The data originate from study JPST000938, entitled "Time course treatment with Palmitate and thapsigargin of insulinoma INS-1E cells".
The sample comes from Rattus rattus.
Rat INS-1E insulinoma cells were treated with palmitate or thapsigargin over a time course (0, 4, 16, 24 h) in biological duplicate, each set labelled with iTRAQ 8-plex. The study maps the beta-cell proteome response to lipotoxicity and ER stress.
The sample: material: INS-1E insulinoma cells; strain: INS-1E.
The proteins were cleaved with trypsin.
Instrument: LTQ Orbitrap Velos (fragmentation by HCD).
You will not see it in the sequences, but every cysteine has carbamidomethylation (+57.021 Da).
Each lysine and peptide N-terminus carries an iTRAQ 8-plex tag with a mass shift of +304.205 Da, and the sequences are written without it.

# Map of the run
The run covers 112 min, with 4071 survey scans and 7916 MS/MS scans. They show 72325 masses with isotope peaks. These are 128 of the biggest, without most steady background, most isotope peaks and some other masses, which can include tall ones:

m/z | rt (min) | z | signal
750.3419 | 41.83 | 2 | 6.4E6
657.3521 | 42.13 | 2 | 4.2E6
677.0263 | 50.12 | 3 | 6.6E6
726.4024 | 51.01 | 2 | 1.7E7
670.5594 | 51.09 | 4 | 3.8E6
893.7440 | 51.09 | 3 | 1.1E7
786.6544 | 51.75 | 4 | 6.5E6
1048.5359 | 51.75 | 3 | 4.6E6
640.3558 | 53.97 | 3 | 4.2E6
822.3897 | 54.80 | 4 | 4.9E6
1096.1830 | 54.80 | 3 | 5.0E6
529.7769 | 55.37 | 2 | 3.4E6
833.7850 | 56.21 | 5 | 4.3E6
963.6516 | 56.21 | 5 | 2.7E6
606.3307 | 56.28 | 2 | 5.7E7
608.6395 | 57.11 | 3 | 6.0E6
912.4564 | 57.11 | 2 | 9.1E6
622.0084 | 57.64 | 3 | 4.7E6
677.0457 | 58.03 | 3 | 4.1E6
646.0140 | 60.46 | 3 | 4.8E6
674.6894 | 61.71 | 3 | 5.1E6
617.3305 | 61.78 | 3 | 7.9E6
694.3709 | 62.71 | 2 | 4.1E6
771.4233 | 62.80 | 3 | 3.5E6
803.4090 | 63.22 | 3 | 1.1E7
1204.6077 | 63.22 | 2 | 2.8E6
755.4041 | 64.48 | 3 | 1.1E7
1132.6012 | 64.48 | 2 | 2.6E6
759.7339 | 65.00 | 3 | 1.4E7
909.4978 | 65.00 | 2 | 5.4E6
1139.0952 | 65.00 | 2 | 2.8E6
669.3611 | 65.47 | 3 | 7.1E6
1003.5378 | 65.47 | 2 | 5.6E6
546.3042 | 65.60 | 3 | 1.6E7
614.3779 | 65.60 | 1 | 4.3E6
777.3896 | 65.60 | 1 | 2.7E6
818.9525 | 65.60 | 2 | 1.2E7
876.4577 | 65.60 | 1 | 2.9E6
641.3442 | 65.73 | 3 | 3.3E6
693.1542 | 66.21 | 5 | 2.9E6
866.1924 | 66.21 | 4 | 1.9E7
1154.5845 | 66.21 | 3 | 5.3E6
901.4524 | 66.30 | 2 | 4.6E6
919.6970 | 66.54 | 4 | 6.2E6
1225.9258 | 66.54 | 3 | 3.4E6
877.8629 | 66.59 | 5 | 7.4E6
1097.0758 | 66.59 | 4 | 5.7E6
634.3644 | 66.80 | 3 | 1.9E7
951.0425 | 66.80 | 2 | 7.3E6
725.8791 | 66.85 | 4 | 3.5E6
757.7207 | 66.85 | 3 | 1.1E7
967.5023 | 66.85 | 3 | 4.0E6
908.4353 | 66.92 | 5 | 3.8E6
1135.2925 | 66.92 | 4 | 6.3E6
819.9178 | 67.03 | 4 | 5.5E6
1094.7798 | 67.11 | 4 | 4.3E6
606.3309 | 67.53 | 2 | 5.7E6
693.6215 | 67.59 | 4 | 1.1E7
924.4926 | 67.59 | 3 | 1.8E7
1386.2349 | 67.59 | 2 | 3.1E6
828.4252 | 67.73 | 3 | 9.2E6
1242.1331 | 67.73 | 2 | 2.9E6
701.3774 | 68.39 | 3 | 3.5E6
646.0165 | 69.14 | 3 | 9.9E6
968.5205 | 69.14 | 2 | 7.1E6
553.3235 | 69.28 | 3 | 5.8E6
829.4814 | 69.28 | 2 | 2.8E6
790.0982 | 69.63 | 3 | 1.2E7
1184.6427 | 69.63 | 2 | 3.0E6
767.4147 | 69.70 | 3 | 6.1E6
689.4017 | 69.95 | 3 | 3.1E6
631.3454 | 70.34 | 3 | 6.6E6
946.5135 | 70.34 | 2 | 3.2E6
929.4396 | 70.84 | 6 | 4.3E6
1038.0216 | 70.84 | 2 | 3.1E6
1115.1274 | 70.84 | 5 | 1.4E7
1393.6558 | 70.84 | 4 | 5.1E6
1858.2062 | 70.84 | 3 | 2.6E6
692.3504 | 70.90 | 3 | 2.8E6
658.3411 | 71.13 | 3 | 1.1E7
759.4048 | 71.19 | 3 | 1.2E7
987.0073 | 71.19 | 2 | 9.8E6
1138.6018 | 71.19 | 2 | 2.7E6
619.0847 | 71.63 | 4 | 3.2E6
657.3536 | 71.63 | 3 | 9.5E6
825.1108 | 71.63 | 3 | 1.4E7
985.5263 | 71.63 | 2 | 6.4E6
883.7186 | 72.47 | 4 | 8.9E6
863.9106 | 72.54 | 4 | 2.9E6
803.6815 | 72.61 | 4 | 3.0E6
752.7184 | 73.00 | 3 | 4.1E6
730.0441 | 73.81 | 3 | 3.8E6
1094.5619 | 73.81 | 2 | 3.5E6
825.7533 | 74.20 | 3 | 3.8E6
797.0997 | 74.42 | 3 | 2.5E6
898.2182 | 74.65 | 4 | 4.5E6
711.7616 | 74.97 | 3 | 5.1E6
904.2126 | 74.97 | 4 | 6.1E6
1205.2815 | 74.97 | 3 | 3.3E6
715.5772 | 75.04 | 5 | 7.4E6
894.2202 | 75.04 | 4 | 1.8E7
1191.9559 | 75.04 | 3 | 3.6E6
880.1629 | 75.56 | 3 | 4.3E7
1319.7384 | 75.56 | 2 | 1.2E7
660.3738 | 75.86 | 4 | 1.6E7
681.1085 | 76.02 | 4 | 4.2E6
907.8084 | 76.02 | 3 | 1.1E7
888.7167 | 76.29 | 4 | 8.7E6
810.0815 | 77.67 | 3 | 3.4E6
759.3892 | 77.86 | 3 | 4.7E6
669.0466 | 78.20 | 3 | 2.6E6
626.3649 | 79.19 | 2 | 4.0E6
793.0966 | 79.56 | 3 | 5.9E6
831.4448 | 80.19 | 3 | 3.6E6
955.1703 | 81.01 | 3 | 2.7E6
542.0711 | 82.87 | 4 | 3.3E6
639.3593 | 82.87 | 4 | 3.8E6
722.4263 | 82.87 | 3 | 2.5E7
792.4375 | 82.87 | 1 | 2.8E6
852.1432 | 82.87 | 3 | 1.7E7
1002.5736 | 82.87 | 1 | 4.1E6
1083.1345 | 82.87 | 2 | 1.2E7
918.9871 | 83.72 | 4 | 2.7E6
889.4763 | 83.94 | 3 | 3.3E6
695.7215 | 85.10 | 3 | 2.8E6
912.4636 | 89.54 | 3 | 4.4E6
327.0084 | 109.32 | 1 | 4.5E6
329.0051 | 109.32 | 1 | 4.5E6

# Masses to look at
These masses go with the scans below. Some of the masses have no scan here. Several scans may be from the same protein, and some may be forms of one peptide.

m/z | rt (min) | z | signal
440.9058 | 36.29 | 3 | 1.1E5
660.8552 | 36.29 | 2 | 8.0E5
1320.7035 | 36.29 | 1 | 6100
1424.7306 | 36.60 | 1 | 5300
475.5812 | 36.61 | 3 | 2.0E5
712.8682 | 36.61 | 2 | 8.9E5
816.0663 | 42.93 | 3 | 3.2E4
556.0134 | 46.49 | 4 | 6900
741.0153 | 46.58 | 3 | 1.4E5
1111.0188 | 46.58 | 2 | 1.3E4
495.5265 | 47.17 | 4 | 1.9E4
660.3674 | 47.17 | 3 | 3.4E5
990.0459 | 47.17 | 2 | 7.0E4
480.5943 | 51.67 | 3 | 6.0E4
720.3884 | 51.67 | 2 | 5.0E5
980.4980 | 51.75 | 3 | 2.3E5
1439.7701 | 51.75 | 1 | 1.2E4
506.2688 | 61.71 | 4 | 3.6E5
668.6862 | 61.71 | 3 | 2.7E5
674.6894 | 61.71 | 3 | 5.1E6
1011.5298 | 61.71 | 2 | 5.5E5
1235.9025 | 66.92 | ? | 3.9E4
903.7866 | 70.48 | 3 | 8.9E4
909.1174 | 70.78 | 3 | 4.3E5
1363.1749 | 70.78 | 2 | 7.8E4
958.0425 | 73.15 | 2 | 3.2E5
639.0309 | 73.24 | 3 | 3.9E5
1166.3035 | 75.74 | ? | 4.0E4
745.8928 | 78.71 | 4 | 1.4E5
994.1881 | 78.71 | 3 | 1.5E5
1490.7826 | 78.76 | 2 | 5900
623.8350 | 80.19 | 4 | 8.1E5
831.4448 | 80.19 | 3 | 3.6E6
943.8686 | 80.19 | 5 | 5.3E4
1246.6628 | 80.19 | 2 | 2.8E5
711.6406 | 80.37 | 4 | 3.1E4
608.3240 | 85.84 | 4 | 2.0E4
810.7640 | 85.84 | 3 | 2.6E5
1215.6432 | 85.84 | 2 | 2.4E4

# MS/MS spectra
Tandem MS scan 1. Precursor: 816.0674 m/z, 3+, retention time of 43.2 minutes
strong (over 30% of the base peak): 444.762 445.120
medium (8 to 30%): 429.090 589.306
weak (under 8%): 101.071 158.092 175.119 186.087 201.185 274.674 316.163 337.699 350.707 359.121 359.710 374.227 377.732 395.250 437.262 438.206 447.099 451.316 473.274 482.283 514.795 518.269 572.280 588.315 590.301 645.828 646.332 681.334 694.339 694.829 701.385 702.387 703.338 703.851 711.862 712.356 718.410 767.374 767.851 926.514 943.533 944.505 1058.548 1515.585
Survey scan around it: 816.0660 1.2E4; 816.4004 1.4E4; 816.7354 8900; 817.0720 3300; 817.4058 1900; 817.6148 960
Assigned peaks: none
Proposed peptide: no reliable match

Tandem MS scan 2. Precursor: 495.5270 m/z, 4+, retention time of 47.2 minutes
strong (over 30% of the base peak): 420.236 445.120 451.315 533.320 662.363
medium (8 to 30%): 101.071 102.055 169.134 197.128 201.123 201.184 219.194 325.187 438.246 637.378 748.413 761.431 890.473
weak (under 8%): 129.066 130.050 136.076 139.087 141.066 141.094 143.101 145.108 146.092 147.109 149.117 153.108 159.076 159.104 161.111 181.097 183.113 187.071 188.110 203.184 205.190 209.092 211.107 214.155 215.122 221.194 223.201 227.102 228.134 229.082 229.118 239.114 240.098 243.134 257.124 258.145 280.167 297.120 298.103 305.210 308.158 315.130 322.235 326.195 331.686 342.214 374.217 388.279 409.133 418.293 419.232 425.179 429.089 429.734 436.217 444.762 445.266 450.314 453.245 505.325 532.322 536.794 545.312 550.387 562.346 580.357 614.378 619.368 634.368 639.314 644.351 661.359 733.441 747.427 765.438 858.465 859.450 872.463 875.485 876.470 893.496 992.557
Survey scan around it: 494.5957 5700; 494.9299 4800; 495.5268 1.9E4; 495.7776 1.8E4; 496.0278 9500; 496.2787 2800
Assigned peaks: 101.071 imm Q, 102.055 imm E, 159.076 internal GE-CO, 169.134 internal PV-CO, 187.071 internal GE, 197.128 internal PV, 201.123 internal EV-CO, 209.092 internal EP-H2O, 211.107 internal EV-H2O, 227.102 internal EP, 228.134 internal VQ, 229.118 internal EV, 243.134 internal IE, 257.124 internal QQ, 297.120 internal QGE-H2O, 305.210 intact tag, 315.130 internal QGE, 325.187 internal PVQ, 326.195 internal PVQ 13C, 374.217 y4-H2O 2+, 420.236 b1, 438.246 y5-H2O 2+, 451.315 y1, 453.245 internal PVQQ, 505.325 a2, 533.320 b2, 536.794 y7-NH3 2+, 545.312 y7 2+, 562.346 y2-H2O, 580.357 y2, 619.368 y3-H2O, 634.368 a3, 637.378 y3, 639.314 internal PVQQGE, 644.351 b3-H2O, 662.363 b3, 733.441 a4, 747.427 y4-H2O, 748.413 y4-NH3, 761.431 b4, 765.438 y4, 872.463 b5-H2O, 875.485 y5-H2O, 876.470 y5-NH3, 890.473 b5, 893.496 y5, 992.557 y6
Proposed peptide: DIEVEPVQQGEK (99%)

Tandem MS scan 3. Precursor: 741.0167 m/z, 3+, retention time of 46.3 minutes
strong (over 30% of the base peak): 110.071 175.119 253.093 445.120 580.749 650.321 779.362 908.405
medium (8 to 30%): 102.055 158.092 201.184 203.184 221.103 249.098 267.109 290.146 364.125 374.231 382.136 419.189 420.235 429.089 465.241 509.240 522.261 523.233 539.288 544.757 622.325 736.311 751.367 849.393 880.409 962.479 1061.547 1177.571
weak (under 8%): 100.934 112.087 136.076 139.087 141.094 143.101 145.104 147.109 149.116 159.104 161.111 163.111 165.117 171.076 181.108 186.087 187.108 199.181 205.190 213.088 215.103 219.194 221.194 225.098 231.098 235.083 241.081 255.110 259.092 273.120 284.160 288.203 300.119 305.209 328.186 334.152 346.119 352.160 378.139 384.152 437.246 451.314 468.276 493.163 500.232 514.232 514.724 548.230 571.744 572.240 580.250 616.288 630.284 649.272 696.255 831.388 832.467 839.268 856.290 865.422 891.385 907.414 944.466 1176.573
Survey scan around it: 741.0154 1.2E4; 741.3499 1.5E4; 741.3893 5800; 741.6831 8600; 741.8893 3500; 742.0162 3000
Assigned peaks: 102.055 imm E, 110.071 imm H, 112.087 imm R-NH3, 158.092 y1-NH3, 175.119 y1, 186.087 internal GQ, 187.108 internal DV-CO, 213.088 internal TE-H2O, 215.103 internal DV, 225.098 internal HD-CO, 231.098 internal TE, 241.081 internal EE-H2O, 249.098 internal EH-H2O, 253.093 internal HD, 259.092 internal EE, 267.109 internal EH, 273.120 y2-NH3, 290.146 y2, 305.209 intact tag, 328.186 internal DVL, 352.160 internal HDV, 364.125 internal EHD-H2O, 382.136 internal EHD, 419.189 y3, 437.246 a1, 465.241 b1, 514.232 b6-H2O 2+, 514.724 b6-NH3 2+, 522.261 b2, 523.233 b6 2+, 548.230 y4, 571.744 b7-H2O 2+, 572.240 b7-NH3 2+, 580.749 b7 2+, 622.325 a3, 630.284 b8 2+, 649.272 y5, 650.321 b3, 736.311 y6, 751.367 a4, 779.362 b4, 831.388 y7-H2O, 849.393 y7, 880.409 a5, 891.385 b5-NH3, 908.405 b5, 944.466 y8-H2O, 962.479 y8, 1061.547 y9, 1176.573 y10, 1177.571 y10 13C
Proposed peptide: CGQEEHDVLLSTEEDR (99%)

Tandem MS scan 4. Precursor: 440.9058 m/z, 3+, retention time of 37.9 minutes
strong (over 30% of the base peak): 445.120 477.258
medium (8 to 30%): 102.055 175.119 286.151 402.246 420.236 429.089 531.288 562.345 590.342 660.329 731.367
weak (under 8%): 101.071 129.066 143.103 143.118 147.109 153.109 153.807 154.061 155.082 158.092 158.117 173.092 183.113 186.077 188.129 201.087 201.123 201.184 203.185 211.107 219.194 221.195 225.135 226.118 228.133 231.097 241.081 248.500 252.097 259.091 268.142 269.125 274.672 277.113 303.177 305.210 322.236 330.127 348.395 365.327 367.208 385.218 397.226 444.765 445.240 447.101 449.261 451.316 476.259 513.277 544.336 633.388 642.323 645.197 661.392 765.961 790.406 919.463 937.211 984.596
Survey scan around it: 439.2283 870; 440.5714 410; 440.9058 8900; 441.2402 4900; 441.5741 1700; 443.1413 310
Assigned peaks: 101.071 imm Q, 102.055 imm E, 158.092 y1-NH3, 173.092 internal AE-CO, 175.119 y1, 201.087 internal AE, 228.133 internal VQ, 231.097 internal EE-CO, 241.081 internal EE-H2O, 259.091 internal EE, 286.151 y2-NH3, 303.177 y2, 305.210 intact tag, 330.127 internal AEE, 385.218 y3-NH3, 402.246 y3, 420.236 b1, 449.261 a2, 477.258 b2, 513.277 y4-H2O, 531.288 y4, 562.345 a3, 590.342 b3, 633.388 a4, 642.323 y5-H2O, 660.329 y5, 661.392 b4, 731.367 y6, 919.463 b6
Proposed peptide: DGLAEEVQR (99%)

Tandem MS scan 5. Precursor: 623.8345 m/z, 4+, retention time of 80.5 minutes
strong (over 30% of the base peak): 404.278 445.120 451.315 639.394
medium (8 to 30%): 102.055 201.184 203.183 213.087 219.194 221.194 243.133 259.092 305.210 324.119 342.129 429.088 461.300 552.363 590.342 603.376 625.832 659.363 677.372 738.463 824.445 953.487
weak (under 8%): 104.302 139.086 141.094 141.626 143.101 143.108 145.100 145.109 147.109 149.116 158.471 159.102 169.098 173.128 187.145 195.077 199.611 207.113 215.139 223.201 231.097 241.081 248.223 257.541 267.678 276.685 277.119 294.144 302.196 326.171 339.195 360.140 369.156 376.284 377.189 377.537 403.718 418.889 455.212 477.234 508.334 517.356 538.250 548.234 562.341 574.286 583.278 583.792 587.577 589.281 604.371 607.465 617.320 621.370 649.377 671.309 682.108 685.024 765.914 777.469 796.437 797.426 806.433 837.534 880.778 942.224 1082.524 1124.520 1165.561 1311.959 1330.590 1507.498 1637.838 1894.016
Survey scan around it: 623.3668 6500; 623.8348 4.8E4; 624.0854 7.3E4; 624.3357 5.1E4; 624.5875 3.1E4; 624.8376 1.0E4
Assigned peaks: 102.055 imm E, 267.678 y2-H2O 2+, 276.685 y2 2+, 305.210 intact tag, 342.129 internal EET-H2O, 360.140 internal EET, 376.284 a1, 404.278 b1, 451.315 y1, 461.300 b2, 552.363 y2, 562.341 a3, 590.342 b3, 639.394 y3, 649.377 a4, 659.363 b4-H2O, 677.372 b4, 738.463 y4, 796.437 a5, 806.433 b5-H2O, 824.445 b5, 837.534 y5, 953.487 b6, 1082.524 b7, 1165.561 b8-H2O
Proposed peptide: VGESFEETLEETVVSTK (99%)

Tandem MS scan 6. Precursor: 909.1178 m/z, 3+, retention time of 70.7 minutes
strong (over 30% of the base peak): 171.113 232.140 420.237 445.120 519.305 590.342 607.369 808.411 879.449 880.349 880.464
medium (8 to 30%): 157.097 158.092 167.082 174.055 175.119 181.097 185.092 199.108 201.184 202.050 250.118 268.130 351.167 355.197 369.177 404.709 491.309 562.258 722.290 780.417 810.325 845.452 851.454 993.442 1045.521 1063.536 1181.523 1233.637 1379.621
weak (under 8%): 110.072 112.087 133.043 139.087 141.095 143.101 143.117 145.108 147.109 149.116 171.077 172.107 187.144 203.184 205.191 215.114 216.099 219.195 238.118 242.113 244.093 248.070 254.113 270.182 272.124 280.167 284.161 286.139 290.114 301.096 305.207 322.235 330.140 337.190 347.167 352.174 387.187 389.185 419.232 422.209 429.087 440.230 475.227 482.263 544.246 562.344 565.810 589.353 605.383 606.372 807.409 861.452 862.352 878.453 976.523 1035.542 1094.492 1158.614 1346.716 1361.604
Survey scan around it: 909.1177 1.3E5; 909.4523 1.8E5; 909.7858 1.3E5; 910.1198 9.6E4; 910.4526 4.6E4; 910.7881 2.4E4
Assigned peaks: 112.087 imm R-NH3, 133.043 imm C(cam), 143.117 internal VA-CO, 157.097 internal PS-CO, 158.092 y1-NH3, 167.082 internal PS-H2O, 171.113 internal VA, 175.119 y1, 181.097 internal PT-H2O, 185.092 internal PS, 199.108 internal PT, 215.114 y2-NH3, 216.099 internal SQ, 232.140 y2, 238.118 y4 2+, 244.093 internal QD, 248.070 internal SC, 268.130 internal PTS-H2O, 286.139 internal PTS, 290.114 internal AW[Dioxidation], 305.207 intact tag, 330.140 y3-NH3, 347.167 y3, 355.197 internal PSIG, 387.187 internal PTST, 389.185 internal VAW[Dioxidation], 420.237 b1, 475.227 y4, 491.309 a2, 519.305 b2, 544.246 y5-H2O, 562.258 y5, 562.344 a3, 590.342 b3, 722.290 y6, 780.417 a4, 808.411 b4, 851.454 a5, 861.452 b5-H2O, 862.352 y8-H2O, 879.449 b5, 880.349 y8, 880.464 b5 13C, 993.442 y9, 1035.542 a7, 1045.521 b7-H2O, 1063.536 b7, 1094.492 y10, 1158.614 b8-H2O, 1181.523 y11, 1233.637 b9, 1346.716 b10, 1361.604 y13-H2O, 1379.621 y13
Proposed peptide: DVAW[Dioxidation]APSIGLPTSTIASCSQDGR (90%)

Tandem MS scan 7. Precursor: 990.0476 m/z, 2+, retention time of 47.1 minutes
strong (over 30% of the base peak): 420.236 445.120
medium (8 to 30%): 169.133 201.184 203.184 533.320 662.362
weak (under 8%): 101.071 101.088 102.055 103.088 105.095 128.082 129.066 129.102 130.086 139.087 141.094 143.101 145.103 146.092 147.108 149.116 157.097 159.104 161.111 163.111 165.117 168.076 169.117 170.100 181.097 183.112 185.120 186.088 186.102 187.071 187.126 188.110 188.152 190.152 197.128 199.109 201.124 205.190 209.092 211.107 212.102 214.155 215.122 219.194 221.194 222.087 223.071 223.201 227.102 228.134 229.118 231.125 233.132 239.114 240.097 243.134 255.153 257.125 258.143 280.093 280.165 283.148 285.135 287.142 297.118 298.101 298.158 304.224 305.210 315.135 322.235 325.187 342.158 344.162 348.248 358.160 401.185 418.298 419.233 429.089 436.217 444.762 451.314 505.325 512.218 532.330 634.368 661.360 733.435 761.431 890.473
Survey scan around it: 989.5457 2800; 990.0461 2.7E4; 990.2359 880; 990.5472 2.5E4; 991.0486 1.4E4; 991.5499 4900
The same neutral mass as scan 2, in a different charge state and at about the same time. Recurring here: scan 2's b1, b2, b3, b4, b5 and y1.
Assigned peaks: 101.071 imm Q, 102.055 imm E, 305.210 intact tag, 325.187 internal PVQ, 358.160 internal EVE, 420.236 b1, 451.314 y1, 505.325 a2, 533.320 b2, 634.368 a3, 662.362 b3, 733.435 a4, 761.431 b4, 890.473 b5
Proposed peptide: DIEVEPVQQGEK (98%)

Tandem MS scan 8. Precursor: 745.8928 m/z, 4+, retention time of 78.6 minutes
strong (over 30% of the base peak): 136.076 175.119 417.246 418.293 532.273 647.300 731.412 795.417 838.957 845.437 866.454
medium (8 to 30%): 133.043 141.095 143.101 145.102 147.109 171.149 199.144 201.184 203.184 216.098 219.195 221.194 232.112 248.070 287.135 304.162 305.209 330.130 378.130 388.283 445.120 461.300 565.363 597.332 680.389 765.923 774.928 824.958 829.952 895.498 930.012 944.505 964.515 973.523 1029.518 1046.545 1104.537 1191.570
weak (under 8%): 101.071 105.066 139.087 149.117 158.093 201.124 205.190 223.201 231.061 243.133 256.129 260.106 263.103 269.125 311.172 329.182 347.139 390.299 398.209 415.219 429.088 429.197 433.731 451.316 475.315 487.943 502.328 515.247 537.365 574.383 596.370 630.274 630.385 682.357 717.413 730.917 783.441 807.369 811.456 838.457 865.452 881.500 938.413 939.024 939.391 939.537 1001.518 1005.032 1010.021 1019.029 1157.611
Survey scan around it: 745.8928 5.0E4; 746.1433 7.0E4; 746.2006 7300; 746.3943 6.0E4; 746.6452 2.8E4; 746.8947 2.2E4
Assigned peaks: 101.071 imm Q, 133.043 imm C(cam), 136.076 imm Y, 158.093 y1-NH3, 171.149 internal VV-CO, 175.119 y1, 199.144 internal VV, 201.124 internal LS, 216.098 internal SQ, 231.061 internal DD, 232.112 internal CV-CO, 243.133 internal IE, 248.070 internal SC, 260.106 internal CV, 263.103 internal FD, 287.135 y2-NH3, 304.162 y2, 305.209 intact tag, 311.172 internal SQL-H2O, 329.182 internal SQL, 330.130 internal VDD, 347.139 internal SCV, 378.130 internal FDD, 390.299 a1, 417.246 y3, 418.293 b1, 429.197 internal VVDD, 515.247 y4-NH3, 532.273 y4, 537.365 a2, 565.363 b2, 596.370 internal YK, 630.274 y5-NH3, 647.300 y5, 680.389 b3, 731.412 b7 2+, 765.923 b8-H2O 2+, 774.928 b8 2+, 795.417 b4, 811.456 internal YKSQ, 829.952 b9-H2O 2+, 838.457 a5, 838.957 b9 2+, 845.437 y7, 866.454 b5, 895.498 b10 2+, 930.012 b11-H2O 2+, 939.024 b11 2+, 939.537 b11 2+ 13C, 944.505 y8, 1001.518 a6, 1010.021 b12-H2O 2+, 1019.029 b12 2+, 1029.518 b6, 1104.537 y9, 1191.570 y10
Proposed peptide: IFDDAYKSQLSCVVVDDIER (99%)

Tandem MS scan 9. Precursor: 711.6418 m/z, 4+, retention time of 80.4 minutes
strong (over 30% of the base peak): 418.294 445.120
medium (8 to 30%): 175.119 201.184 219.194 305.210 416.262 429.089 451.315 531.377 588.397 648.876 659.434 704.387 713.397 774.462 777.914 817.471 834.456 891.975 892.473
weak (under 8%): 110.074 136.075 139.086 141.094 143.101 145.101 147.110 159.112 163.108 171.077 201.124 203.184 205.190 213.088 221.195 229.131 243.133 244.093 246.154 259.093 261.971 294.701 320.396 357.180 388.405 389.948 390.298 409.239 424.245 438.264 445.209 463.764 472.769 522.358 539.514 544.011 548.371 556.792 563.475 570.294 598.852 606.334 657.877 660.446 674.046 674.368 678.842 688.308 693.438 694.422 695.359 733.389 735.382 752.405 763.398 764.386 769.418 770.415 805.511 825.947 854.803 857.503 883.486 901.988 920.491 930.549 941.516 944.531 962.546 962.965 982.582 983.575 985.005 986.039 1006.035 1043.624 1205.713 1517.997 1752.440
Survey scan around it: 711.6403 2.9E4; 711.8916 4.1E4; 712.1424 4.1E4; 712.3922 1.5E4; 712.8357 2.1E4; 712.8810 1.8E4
Assigned peaks: 175.119 y1, 229.131 y2-NH3, 244.093 internal GAD, 246.154 y2, 305.210 intact tag, 357.180 internal LGAD, 390.298 a1, 416.262 y4, 418.294 b1, 531.377 b2, 570.294 y6, 588.397 b3, 648.876 y13 2+, 659.434 b4, 660.446 b4 13C, 704.387 y14-H2O 2+, 713.397 y14 2+, 752.405 y8-H2O, 769.418 y15-NH3 2+, 770.415 y8, 774.462 b5, 777.914 y15 2+, 825.947 y16-NH3 2+, 834.456 y16 2+, 857.503 b6-H2O, 883.486 y9, 891.975 y17 2+, 892.473 y17 2+ 13C, 941.516 y18 2+, 944.531 b7-H2O, 962.546 b7, 982.582 y10, 983.575 y10 13C, 985.005 y19 2+, 1043.624 b8-H2O
Proposed peptide: ILGADTSVDLEETGRVLSIGD[Dehydrated]GIAR (70%); or ILGADTSVDLEETGRVLS[Dehydrated]IGDGIAR (20%)

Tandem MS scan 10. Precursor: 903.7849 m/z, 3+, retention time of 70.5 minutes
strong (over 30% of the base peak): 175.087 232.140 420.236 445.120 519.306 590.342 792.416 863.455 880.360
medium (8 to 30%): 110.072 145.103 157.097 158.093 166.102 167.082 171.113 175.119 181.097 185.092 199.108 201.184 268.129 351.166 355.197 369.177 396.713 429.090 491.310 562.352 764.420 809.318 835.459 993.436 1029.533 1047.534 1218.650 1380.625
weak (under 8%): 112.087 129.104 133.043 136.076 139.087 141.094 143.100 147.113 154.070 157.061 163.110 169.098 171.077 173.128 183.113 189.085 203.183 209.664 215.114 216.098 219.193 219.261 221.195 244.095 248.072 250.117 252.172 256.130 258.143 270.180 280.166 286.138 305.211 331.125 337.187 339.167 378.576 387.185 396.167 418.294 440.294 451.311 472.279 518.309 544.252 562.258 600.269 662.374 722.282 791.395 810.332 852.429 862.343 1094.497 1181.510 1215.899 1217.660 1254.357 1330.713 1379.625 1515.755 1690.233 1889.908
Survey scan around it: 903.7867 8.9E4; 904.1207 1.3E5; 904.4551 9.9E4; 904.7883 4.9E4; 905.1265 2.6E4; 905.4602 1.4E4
Relative to scan 6, the neutral mass is about 16.00 Da lighter. Recurring here: that scan's y2, y5, y6, y8, y9, y10, y11 and y13. Shifted by that mass: that scan's b4 to 792.416, b5 to 863.455, b7 to 1047.534, b9 to 1217.660, b10 to 1330.713.
Assigned peaks: 112.087 imm R-NH3, 133.043 imm C(cam), 157.097 internal PS-CO, 158.093 y1-NH3, 167.082 internal PS-H2O, 169.098 internal AP, 171.077 internal TS-H2O, 171.113 internal VA, 175.119 y1, 181.097 internal PT-H2O, 185.092 internal PS, 189.085 internal TS, 199.108 internal PT, 215.114 y2-NH3, 216.098 internal SQ, 232.140 y2, 244.095 internal QD, 248.072 internal SC, 256.130 internal APS, 258.143 internal SIG, 268.129 internal PTS-H2O, 286.138 internal PTS, 305.211 intact tag, 331.125 internal SQD, 355.197 internal PSIG, 387.185 internal PTST, 396.167 y7-H2O 2+, 420.236 b1, 491.310 a2, 519.306 b2, 544.252 y5-H2O, 562.258 y5, 562.352 a3, 590.342 b3, 722.282 y6, 764.420 a4, 792.416 b4, 809.318 y7, 810.332 y7 13C, 835.459 a5, 862.343 y8-H2O, 863.455 b5, 880.360 y8, 993.436 y9, 1029.533 b7-H2O, 1047.534 b7, 1094.497 y10, 1181.510 y11, 1217.660 b9, 1218.650 b9 13C, 1330.713 b10, 1379.625 y13, 1380.625 y13 13C
Proposed peptide: DVAW[Oxidation]APSIGLPTSTIASCSQDGR (90%)

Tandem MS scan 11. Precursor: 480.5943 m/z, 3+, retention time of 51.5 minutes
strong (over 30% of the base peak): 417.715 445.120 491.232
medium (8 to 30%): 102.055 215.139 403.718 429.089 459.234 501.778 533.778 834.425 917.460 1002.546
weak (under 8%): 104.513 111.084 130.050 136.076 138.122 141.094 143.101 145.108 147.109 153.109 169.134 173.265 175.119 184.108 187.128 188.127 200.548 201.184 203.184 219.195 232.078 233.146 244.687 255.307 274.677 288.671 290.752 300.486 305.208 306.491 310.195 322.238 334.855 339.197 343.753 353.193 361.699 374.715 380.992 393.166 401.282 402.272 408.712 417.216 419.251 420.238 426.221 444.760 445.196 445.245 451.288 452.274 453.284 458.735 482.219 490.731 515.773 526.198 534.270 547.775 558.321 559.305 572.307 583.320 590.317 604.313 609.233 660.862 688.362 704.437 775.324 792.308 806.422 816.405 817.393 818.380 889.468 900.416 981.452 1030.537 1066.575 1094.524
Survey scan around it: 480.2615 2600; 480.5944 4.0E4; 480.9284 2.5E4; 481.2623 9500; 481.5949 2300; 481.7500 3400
Assigned peaks: 102.055 y1-H2O, 215.139 y2-H2O, 233.146 y2, 288.671 b2 2+, 305.208 intact tag, 353.193 b3 2+, 408.712 b4-H2O 2+, 417.715 b4 2+, 420.238 b1, 482.219 b5-H2O 2+, 491.232 b5 2+, 547.775 b6 2+, 558.321 b2-H2O, 559.305 b2-NH3, 604.313 b7 2+, 660.862 b8 2+, 688.362 b3-NH3, 806.422 a4, 816.405 b4-H2O, 817.393 b4-NH3, 834.425 b4, 917.460 b5-CH4SO, 981.452 b5, 1002.546 y8-H2O, 1030.537 b6-CH4SO, 1094.524 b6
Proposed peptide: DREEM[Oxidation]LIIT (99%)

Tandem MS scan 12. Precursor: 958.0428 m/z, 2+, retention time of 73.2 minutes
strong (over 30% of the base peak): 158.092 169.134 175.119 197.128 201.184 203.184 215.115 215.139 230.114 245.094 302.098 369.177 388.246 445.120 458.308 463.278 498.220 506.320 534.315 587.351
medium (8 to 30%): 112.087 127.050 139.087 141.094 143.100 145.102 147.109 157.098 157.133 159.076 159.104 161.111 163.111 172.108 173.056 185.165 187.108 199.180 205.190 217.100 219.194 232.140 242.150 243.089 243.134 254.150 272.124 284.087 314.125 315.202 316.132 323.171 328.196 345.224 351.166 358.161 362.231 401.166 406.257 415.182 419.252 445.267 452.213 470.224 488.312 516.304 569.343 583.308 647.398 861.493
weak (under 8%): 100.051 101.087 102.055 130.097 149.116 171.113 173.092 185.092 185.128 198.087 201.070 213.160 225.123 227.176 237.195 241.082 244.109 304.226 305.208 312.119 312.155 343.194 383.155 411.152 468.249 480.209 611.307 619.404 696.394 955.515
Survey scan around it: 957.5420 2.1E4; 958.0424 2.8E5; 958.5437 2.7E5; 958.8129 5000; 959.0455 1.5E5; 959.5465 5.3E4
Assigned peaks: 102.055 imm E, 112.087 imm R-NH3, 158.092 y1-NH3, 175.119 y1, 215.115 y2-NH3, 232.140 y2, 242.150 internal GAI, 254.150 internal PVG, 272.124 internal VGD, 284.087 internal GDE-H2O, 302.098 internal GDE, 305.208 intact tag, 312.155 internal DVP, 328.196 y3-NH3, 345.224 y3, 358.161 internal DEL, 369.177 internal PVGD, 401.166 internal VGDE, 406.257 b1, 415.182 internal GDEL, 445.267 b2-H2O, 458.308 y4, 463.278 b2, 498.220 internal PVGDE, 506.320 a3, 516.304 b3-H2O, 534.315 b3, 569.343 y5-H2O, 587.351 y5, 611.307 internal PVGDEL, 619.404 a4, 647.398 b4, 861.493 b6, 955.515 y9
Proposed peptide: TGAIVDVPVGDELLGR (99%)

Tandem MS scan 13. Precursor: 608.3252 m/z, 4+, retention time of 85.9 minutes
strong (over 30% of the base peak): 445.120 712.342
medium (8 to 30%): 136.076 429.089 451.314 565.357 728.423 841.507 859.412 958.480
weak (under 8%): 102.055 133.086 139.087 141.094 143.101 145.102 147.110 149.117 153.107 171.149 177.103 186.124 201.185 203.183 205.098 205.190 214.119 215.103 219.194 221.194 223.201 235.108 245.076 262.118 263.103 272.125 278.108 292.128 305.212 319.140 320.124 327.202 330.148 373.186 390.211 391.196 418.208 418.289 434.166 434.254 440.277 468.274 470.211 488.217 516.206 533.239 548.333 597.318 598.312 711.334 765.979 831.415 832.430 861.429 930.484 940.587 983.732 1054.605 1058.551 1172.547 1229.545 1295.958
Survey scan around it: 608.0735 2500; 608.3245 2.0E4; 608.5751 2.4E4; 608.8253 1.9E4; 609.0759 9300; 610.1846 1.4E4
Assigned peaks: 102.055 imm E, 136.076 imm Y, 272.125 internal VDG, 305.212 intact tag, 319.140 internal GFN, 320.124 internal DGF, 327.202 internal NVL, 391.196 internal LYN, 418.208 internal GFNV, 434.166 internal DGFN, 440.277 a1, 451.314 y1, 468.274 b1, 548.333 y2-NH3, 565.357 y2, 597.318 b2, 598.312 b2 13C, 712.342 b3, 728.423 y3, 831.415 a4, 832.430 a4 13C, 841.507 y4, 859.412 b4, 930.484 a5, 940.587 y5, 958.480 b5, 1054.605 y6
Proposed peptide: YEDFVVDGFNVLYNK (99%)

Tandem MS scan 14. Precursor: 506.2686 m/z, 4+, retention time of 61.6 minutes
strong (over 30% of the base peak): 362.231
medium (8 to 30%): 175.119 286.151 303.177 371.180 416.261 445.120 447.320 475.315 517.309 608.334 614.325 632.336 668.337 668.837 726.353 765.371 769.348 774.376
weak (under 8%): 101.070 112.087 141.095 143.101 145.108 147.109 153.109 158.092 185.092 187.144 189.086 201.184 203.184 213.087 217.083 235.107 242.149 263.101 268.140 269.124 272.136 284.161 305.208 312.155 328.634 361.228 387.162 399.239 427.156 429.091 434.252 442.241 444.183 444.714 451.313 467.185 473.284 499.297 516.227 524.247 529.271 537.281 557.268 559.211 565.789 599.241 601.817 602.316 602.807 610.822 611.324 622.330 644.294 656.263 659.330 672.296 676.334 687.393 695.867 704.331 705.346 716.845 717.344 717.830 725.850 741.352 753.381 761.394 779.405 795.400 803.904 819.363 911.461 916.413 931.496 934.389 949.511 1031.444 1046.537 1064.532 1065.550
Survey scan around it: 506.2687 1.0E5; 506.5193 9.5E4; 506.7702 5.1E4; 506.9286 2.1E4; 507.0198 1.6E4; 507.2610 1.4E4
Assigned peaks: 101.070 imm Q, 112.087 imm R-NH3, 158.092 y1-NH3, 175.119 y1, 185.092 internal PD-CO, 189.086 internal DT-CO, 213.087 internal PD, 217.083 internal DT, 235.107 internal FD-CO, 242.149 internal IQ, 263.101 internal FD, 272.136 internal DR, 286.151 y2-NH3, 303.177 y2, 305.208 intact tag, 362.231 b1, 387.162 internal DDR, 399.239 y3-NH3, 416.261 y3, 442.241 internal RDGL, 444.183 internal DRDG, 447.320 a2, 475.315 b2, 499.297 y4-H2O, 517.309 y4, 537.281 b7 2+, 565.789 b8 2+, 599.241 internal PDDRD, 601.817 y10-H2O 2+, 602.316 y10-H2O 2+ 13C, 602.807 y10-H2O 2+ 13C2, 610.822 y10 2+, 611.324 y10 2+ 13C, 614.325 y5-H2O, 622.330 b9 2+, 632.336 y5, 656.263 internal PDDRDG, 659.330 y11-H2O 2+, 668.337 y11 2+, 668.837 y11 2+ 13C, 687.393 b4, 695.867 b10 2+, 716.845 y12-H2O 2+, 717.344 y12-H2O 2+ 13C, 725.850 y12 2+, 726.353 y12 2+ 13C, 753.381 b11 2+, 761.394 y6-H2O, 765.371 y13-H2O 2+, 774.376 y13 2+, 779.405 y6, 803.904 b12 2+, 931.496 y8-H2O, 949.511 y8, 1064.532 y9, 1065.550 y9 13C
Proposed peptide: GIPDDRDGLFDTIQR (99%)

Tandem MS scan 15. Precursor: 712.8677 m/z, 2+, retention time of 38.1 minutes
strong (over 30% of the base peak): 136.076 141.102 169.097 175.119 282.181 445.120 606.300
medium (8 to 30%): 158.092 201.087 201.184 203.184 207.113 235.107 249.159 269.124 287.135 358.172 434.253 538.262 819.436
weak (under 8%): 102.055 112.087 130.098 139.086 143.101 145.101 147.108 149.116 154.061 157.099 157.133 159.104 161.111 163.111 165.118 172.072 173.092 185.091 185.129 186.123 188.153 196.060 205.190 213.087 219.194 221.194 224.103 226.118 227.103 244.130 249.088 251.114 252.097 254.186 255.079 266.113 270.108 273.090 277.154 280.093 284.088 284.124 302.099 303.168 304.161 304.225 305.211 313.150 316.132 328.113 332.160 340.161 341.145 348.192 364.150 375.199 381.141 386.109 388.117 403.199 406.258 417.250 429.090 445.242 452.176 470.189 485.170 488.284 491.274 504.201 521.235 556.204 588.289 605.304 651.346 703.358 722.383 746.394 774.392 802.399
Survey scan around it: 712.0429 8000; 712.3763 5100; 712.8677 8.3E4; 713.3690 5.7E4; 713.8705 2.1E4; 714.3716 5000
Assigned peaks: 102.055 imm E, 112.087 imm R-NH3, 136.076 imm Y, 158.092 y1-NH3, 175.119 y1, 270.108 internal GDP, 282.181 internal PAI, 284.124 internal DPA, 287.135 y2-NH3, 304.161 y2, 305.211 intact tag, 341.145 internal GDPA, 348.192 internal AIY, 358.172 y3-NH3, 364.150 internal YAE, 375.199 y3, 406.258 a1, 434.253 b1, 445.242 internal PAIY, 491.274 b2, 521.235 y4-NH3, 538.262 y4, 588.289 b3-H2O, 606.300 b3, 651.346 y5, 703.358 b4, 722.383 y6, 746.394 a5, 774.392 b5, 819.436 y7
Proposed peptide: EGDPAIYAER (99%)

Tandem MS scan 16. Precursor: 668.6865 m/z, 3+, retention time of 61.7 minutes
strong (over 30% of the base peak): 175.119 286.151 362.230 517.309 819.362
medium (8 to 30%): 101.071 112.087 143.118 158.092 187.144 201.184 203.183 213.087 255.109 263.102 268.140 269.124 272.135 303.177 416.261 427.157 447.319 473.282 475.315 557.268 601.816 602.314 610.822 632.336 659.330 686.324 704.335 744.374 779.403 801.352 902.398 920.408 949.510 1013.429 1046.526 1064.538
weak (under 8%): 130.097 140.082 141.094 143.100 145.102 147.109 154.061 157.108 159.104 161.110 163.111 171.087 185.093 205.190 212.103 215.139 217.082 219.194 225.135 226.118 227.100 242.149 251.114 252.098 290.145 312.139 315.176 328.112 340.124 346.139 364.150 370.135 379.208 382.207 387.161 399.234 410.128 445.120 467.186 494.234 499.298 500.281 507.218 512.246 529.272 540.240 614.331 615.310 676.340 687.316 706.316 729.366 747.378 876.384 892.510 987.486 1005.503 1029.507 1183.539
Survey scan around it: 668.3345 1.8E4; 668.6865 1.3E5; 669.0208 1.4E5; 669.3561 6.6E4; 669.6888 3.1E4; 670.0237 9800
Assigned peaks: none
Proposed peptide: unknown

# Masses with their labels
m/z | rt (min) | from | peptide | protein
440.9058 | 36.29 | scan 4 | DGLAEEVQR | Ina
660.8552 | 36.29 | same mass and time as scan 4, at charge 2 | DGLAEEVQR | Ina
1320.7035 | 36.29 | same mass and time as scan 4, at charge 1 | DGLAEEVQR | Ina
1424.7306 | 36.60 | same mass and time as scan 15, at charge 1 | EGDPAIYAER | Tes
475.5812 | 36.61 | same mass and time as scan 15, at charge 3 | EGDPAIYAER | Tes
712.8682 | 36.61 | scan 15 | EGDPAIYAER | Tes
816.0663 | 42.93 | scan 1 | unknown | -
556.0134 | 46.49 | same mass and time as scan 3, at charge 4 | CGQEEHDVLLSTEEDR | Tes
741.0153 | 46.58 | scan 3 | CGQEEHDVLLSTEEDR | Tes
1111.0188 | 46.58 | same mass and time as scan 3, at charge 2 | CGQEEHDVLLSTEEDR | Tes
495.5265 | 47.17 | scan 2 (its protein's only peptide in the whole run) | DIEVEPVQQGEK | Rock1 (rests on one peptide)
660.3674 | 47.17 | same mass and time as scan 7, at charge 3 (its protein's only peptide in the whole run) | DIEVEPVQQGEK | Rock1 (rests on one peptide)
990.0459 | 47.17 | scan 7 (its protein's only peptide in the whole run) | DIEVEPVQQGEK | Rock1 (rests on one peptide)
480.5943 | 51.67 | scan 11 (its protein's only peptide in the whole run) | DREEM[Oxidation]LIIT | Ift22 (rests on one peptide)
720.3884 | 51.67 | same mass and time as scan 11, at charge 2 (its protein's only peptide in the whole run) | DREEM[Oxidation]LIIT | Ift22 (rests on one peptide)
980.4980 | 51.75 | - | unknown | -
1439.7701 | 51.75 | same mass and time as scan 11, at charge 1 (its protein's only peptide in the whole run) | DREEM[Oxidation]LIIT | Ift22 (rests on one peptide)
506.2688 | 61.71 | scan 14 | GIPDDRDGLFDTIQR | Usp9x
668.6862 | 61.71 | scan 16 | unknown | -
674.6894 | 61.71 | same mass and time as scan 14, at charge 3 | GIPDDRDGLFDTIQR | Usp9x
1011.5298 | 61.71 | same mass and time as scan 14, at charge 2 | GIPDDRDGLFDTIQR | Usp9x
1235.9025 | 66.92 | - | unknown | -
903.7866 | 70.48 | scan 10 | DVAW[Oxidation]APSIGLPTSTIASCSQDGR | Sec13
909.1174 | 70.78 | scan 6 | DVAW[Dioxidation]APSIGLPTSTIASCSQDGR | Sec13
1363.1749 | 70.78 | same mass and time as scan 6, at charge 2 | DVAW[Dioxidation]APSIGLPTSTIASCSQDGR | Sec13
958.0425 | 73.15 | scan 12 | TGAIVDVPVGDELLGR | Atp5f1a
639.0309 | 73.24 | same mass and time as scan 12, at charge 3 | TGAIVDVPVGDELLGR | Atp5f1a
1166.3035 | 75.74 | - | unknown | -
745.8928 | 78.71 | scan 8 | IFDDAYKSQLSCVVVDDIER | Nsf
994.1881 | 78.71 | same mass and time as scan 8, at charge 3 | IFDDAYKSQLSCVVVDDIER | Nsf
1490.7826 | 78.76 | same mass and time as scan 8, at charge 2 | IFDDAYKSQLSCVVVDDIER | Nsf
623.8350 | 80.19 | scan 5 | VGESFEETLEETVVSTK | Ina
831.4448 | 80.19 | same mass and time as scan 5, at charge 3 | VGESFEETLEETVVSTK | Ina
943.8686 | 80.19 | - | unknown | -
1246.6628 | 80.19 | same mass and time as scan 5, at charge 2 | VGESFEETLEETVVSTK | Ina
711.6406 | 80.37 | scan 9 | ILGADTSVDLEETGRVLSIGD[Dehydrated]GIAR (site uncertain) | Atp5f1a
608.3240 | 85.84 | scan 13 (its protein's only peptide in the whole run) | YEDFVVDGFNVLYNK | Pdxdc1 (rests on one peptide)
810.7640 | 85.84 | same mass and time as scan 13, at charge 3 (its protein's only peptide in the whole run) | YEDFVVDGFNVLYNK | Pdxdc1 (rests on one peptide)
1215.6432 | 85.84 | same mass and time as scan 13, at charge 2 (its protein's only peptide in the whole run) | YEDFVVDGFNVLYNK | Pdxdc1 (rests on one peptide)

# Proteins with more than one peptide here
- Scans 3 and 15: 2 peptides of Testin (Tes, Q2LAP6, Rattus norvegicus). These scans cover residues 46-61 and 243-252 of its 419 residues.
- Scans 4 and 5: 2 peptides of Alpha-internexin (Ina, P23565, Rattus norvegicus). These scans cover residues 169-177 and 471-487 of its 505 residues.
- Scans 9 and 12: 2 peptides of ATP synthase F(1) complex subunit alpha, mitochondrial (Atp5f1a, P15999, Rattus norvegicus). These scans cover residues 59-83 and 134-149 of its 553 residues.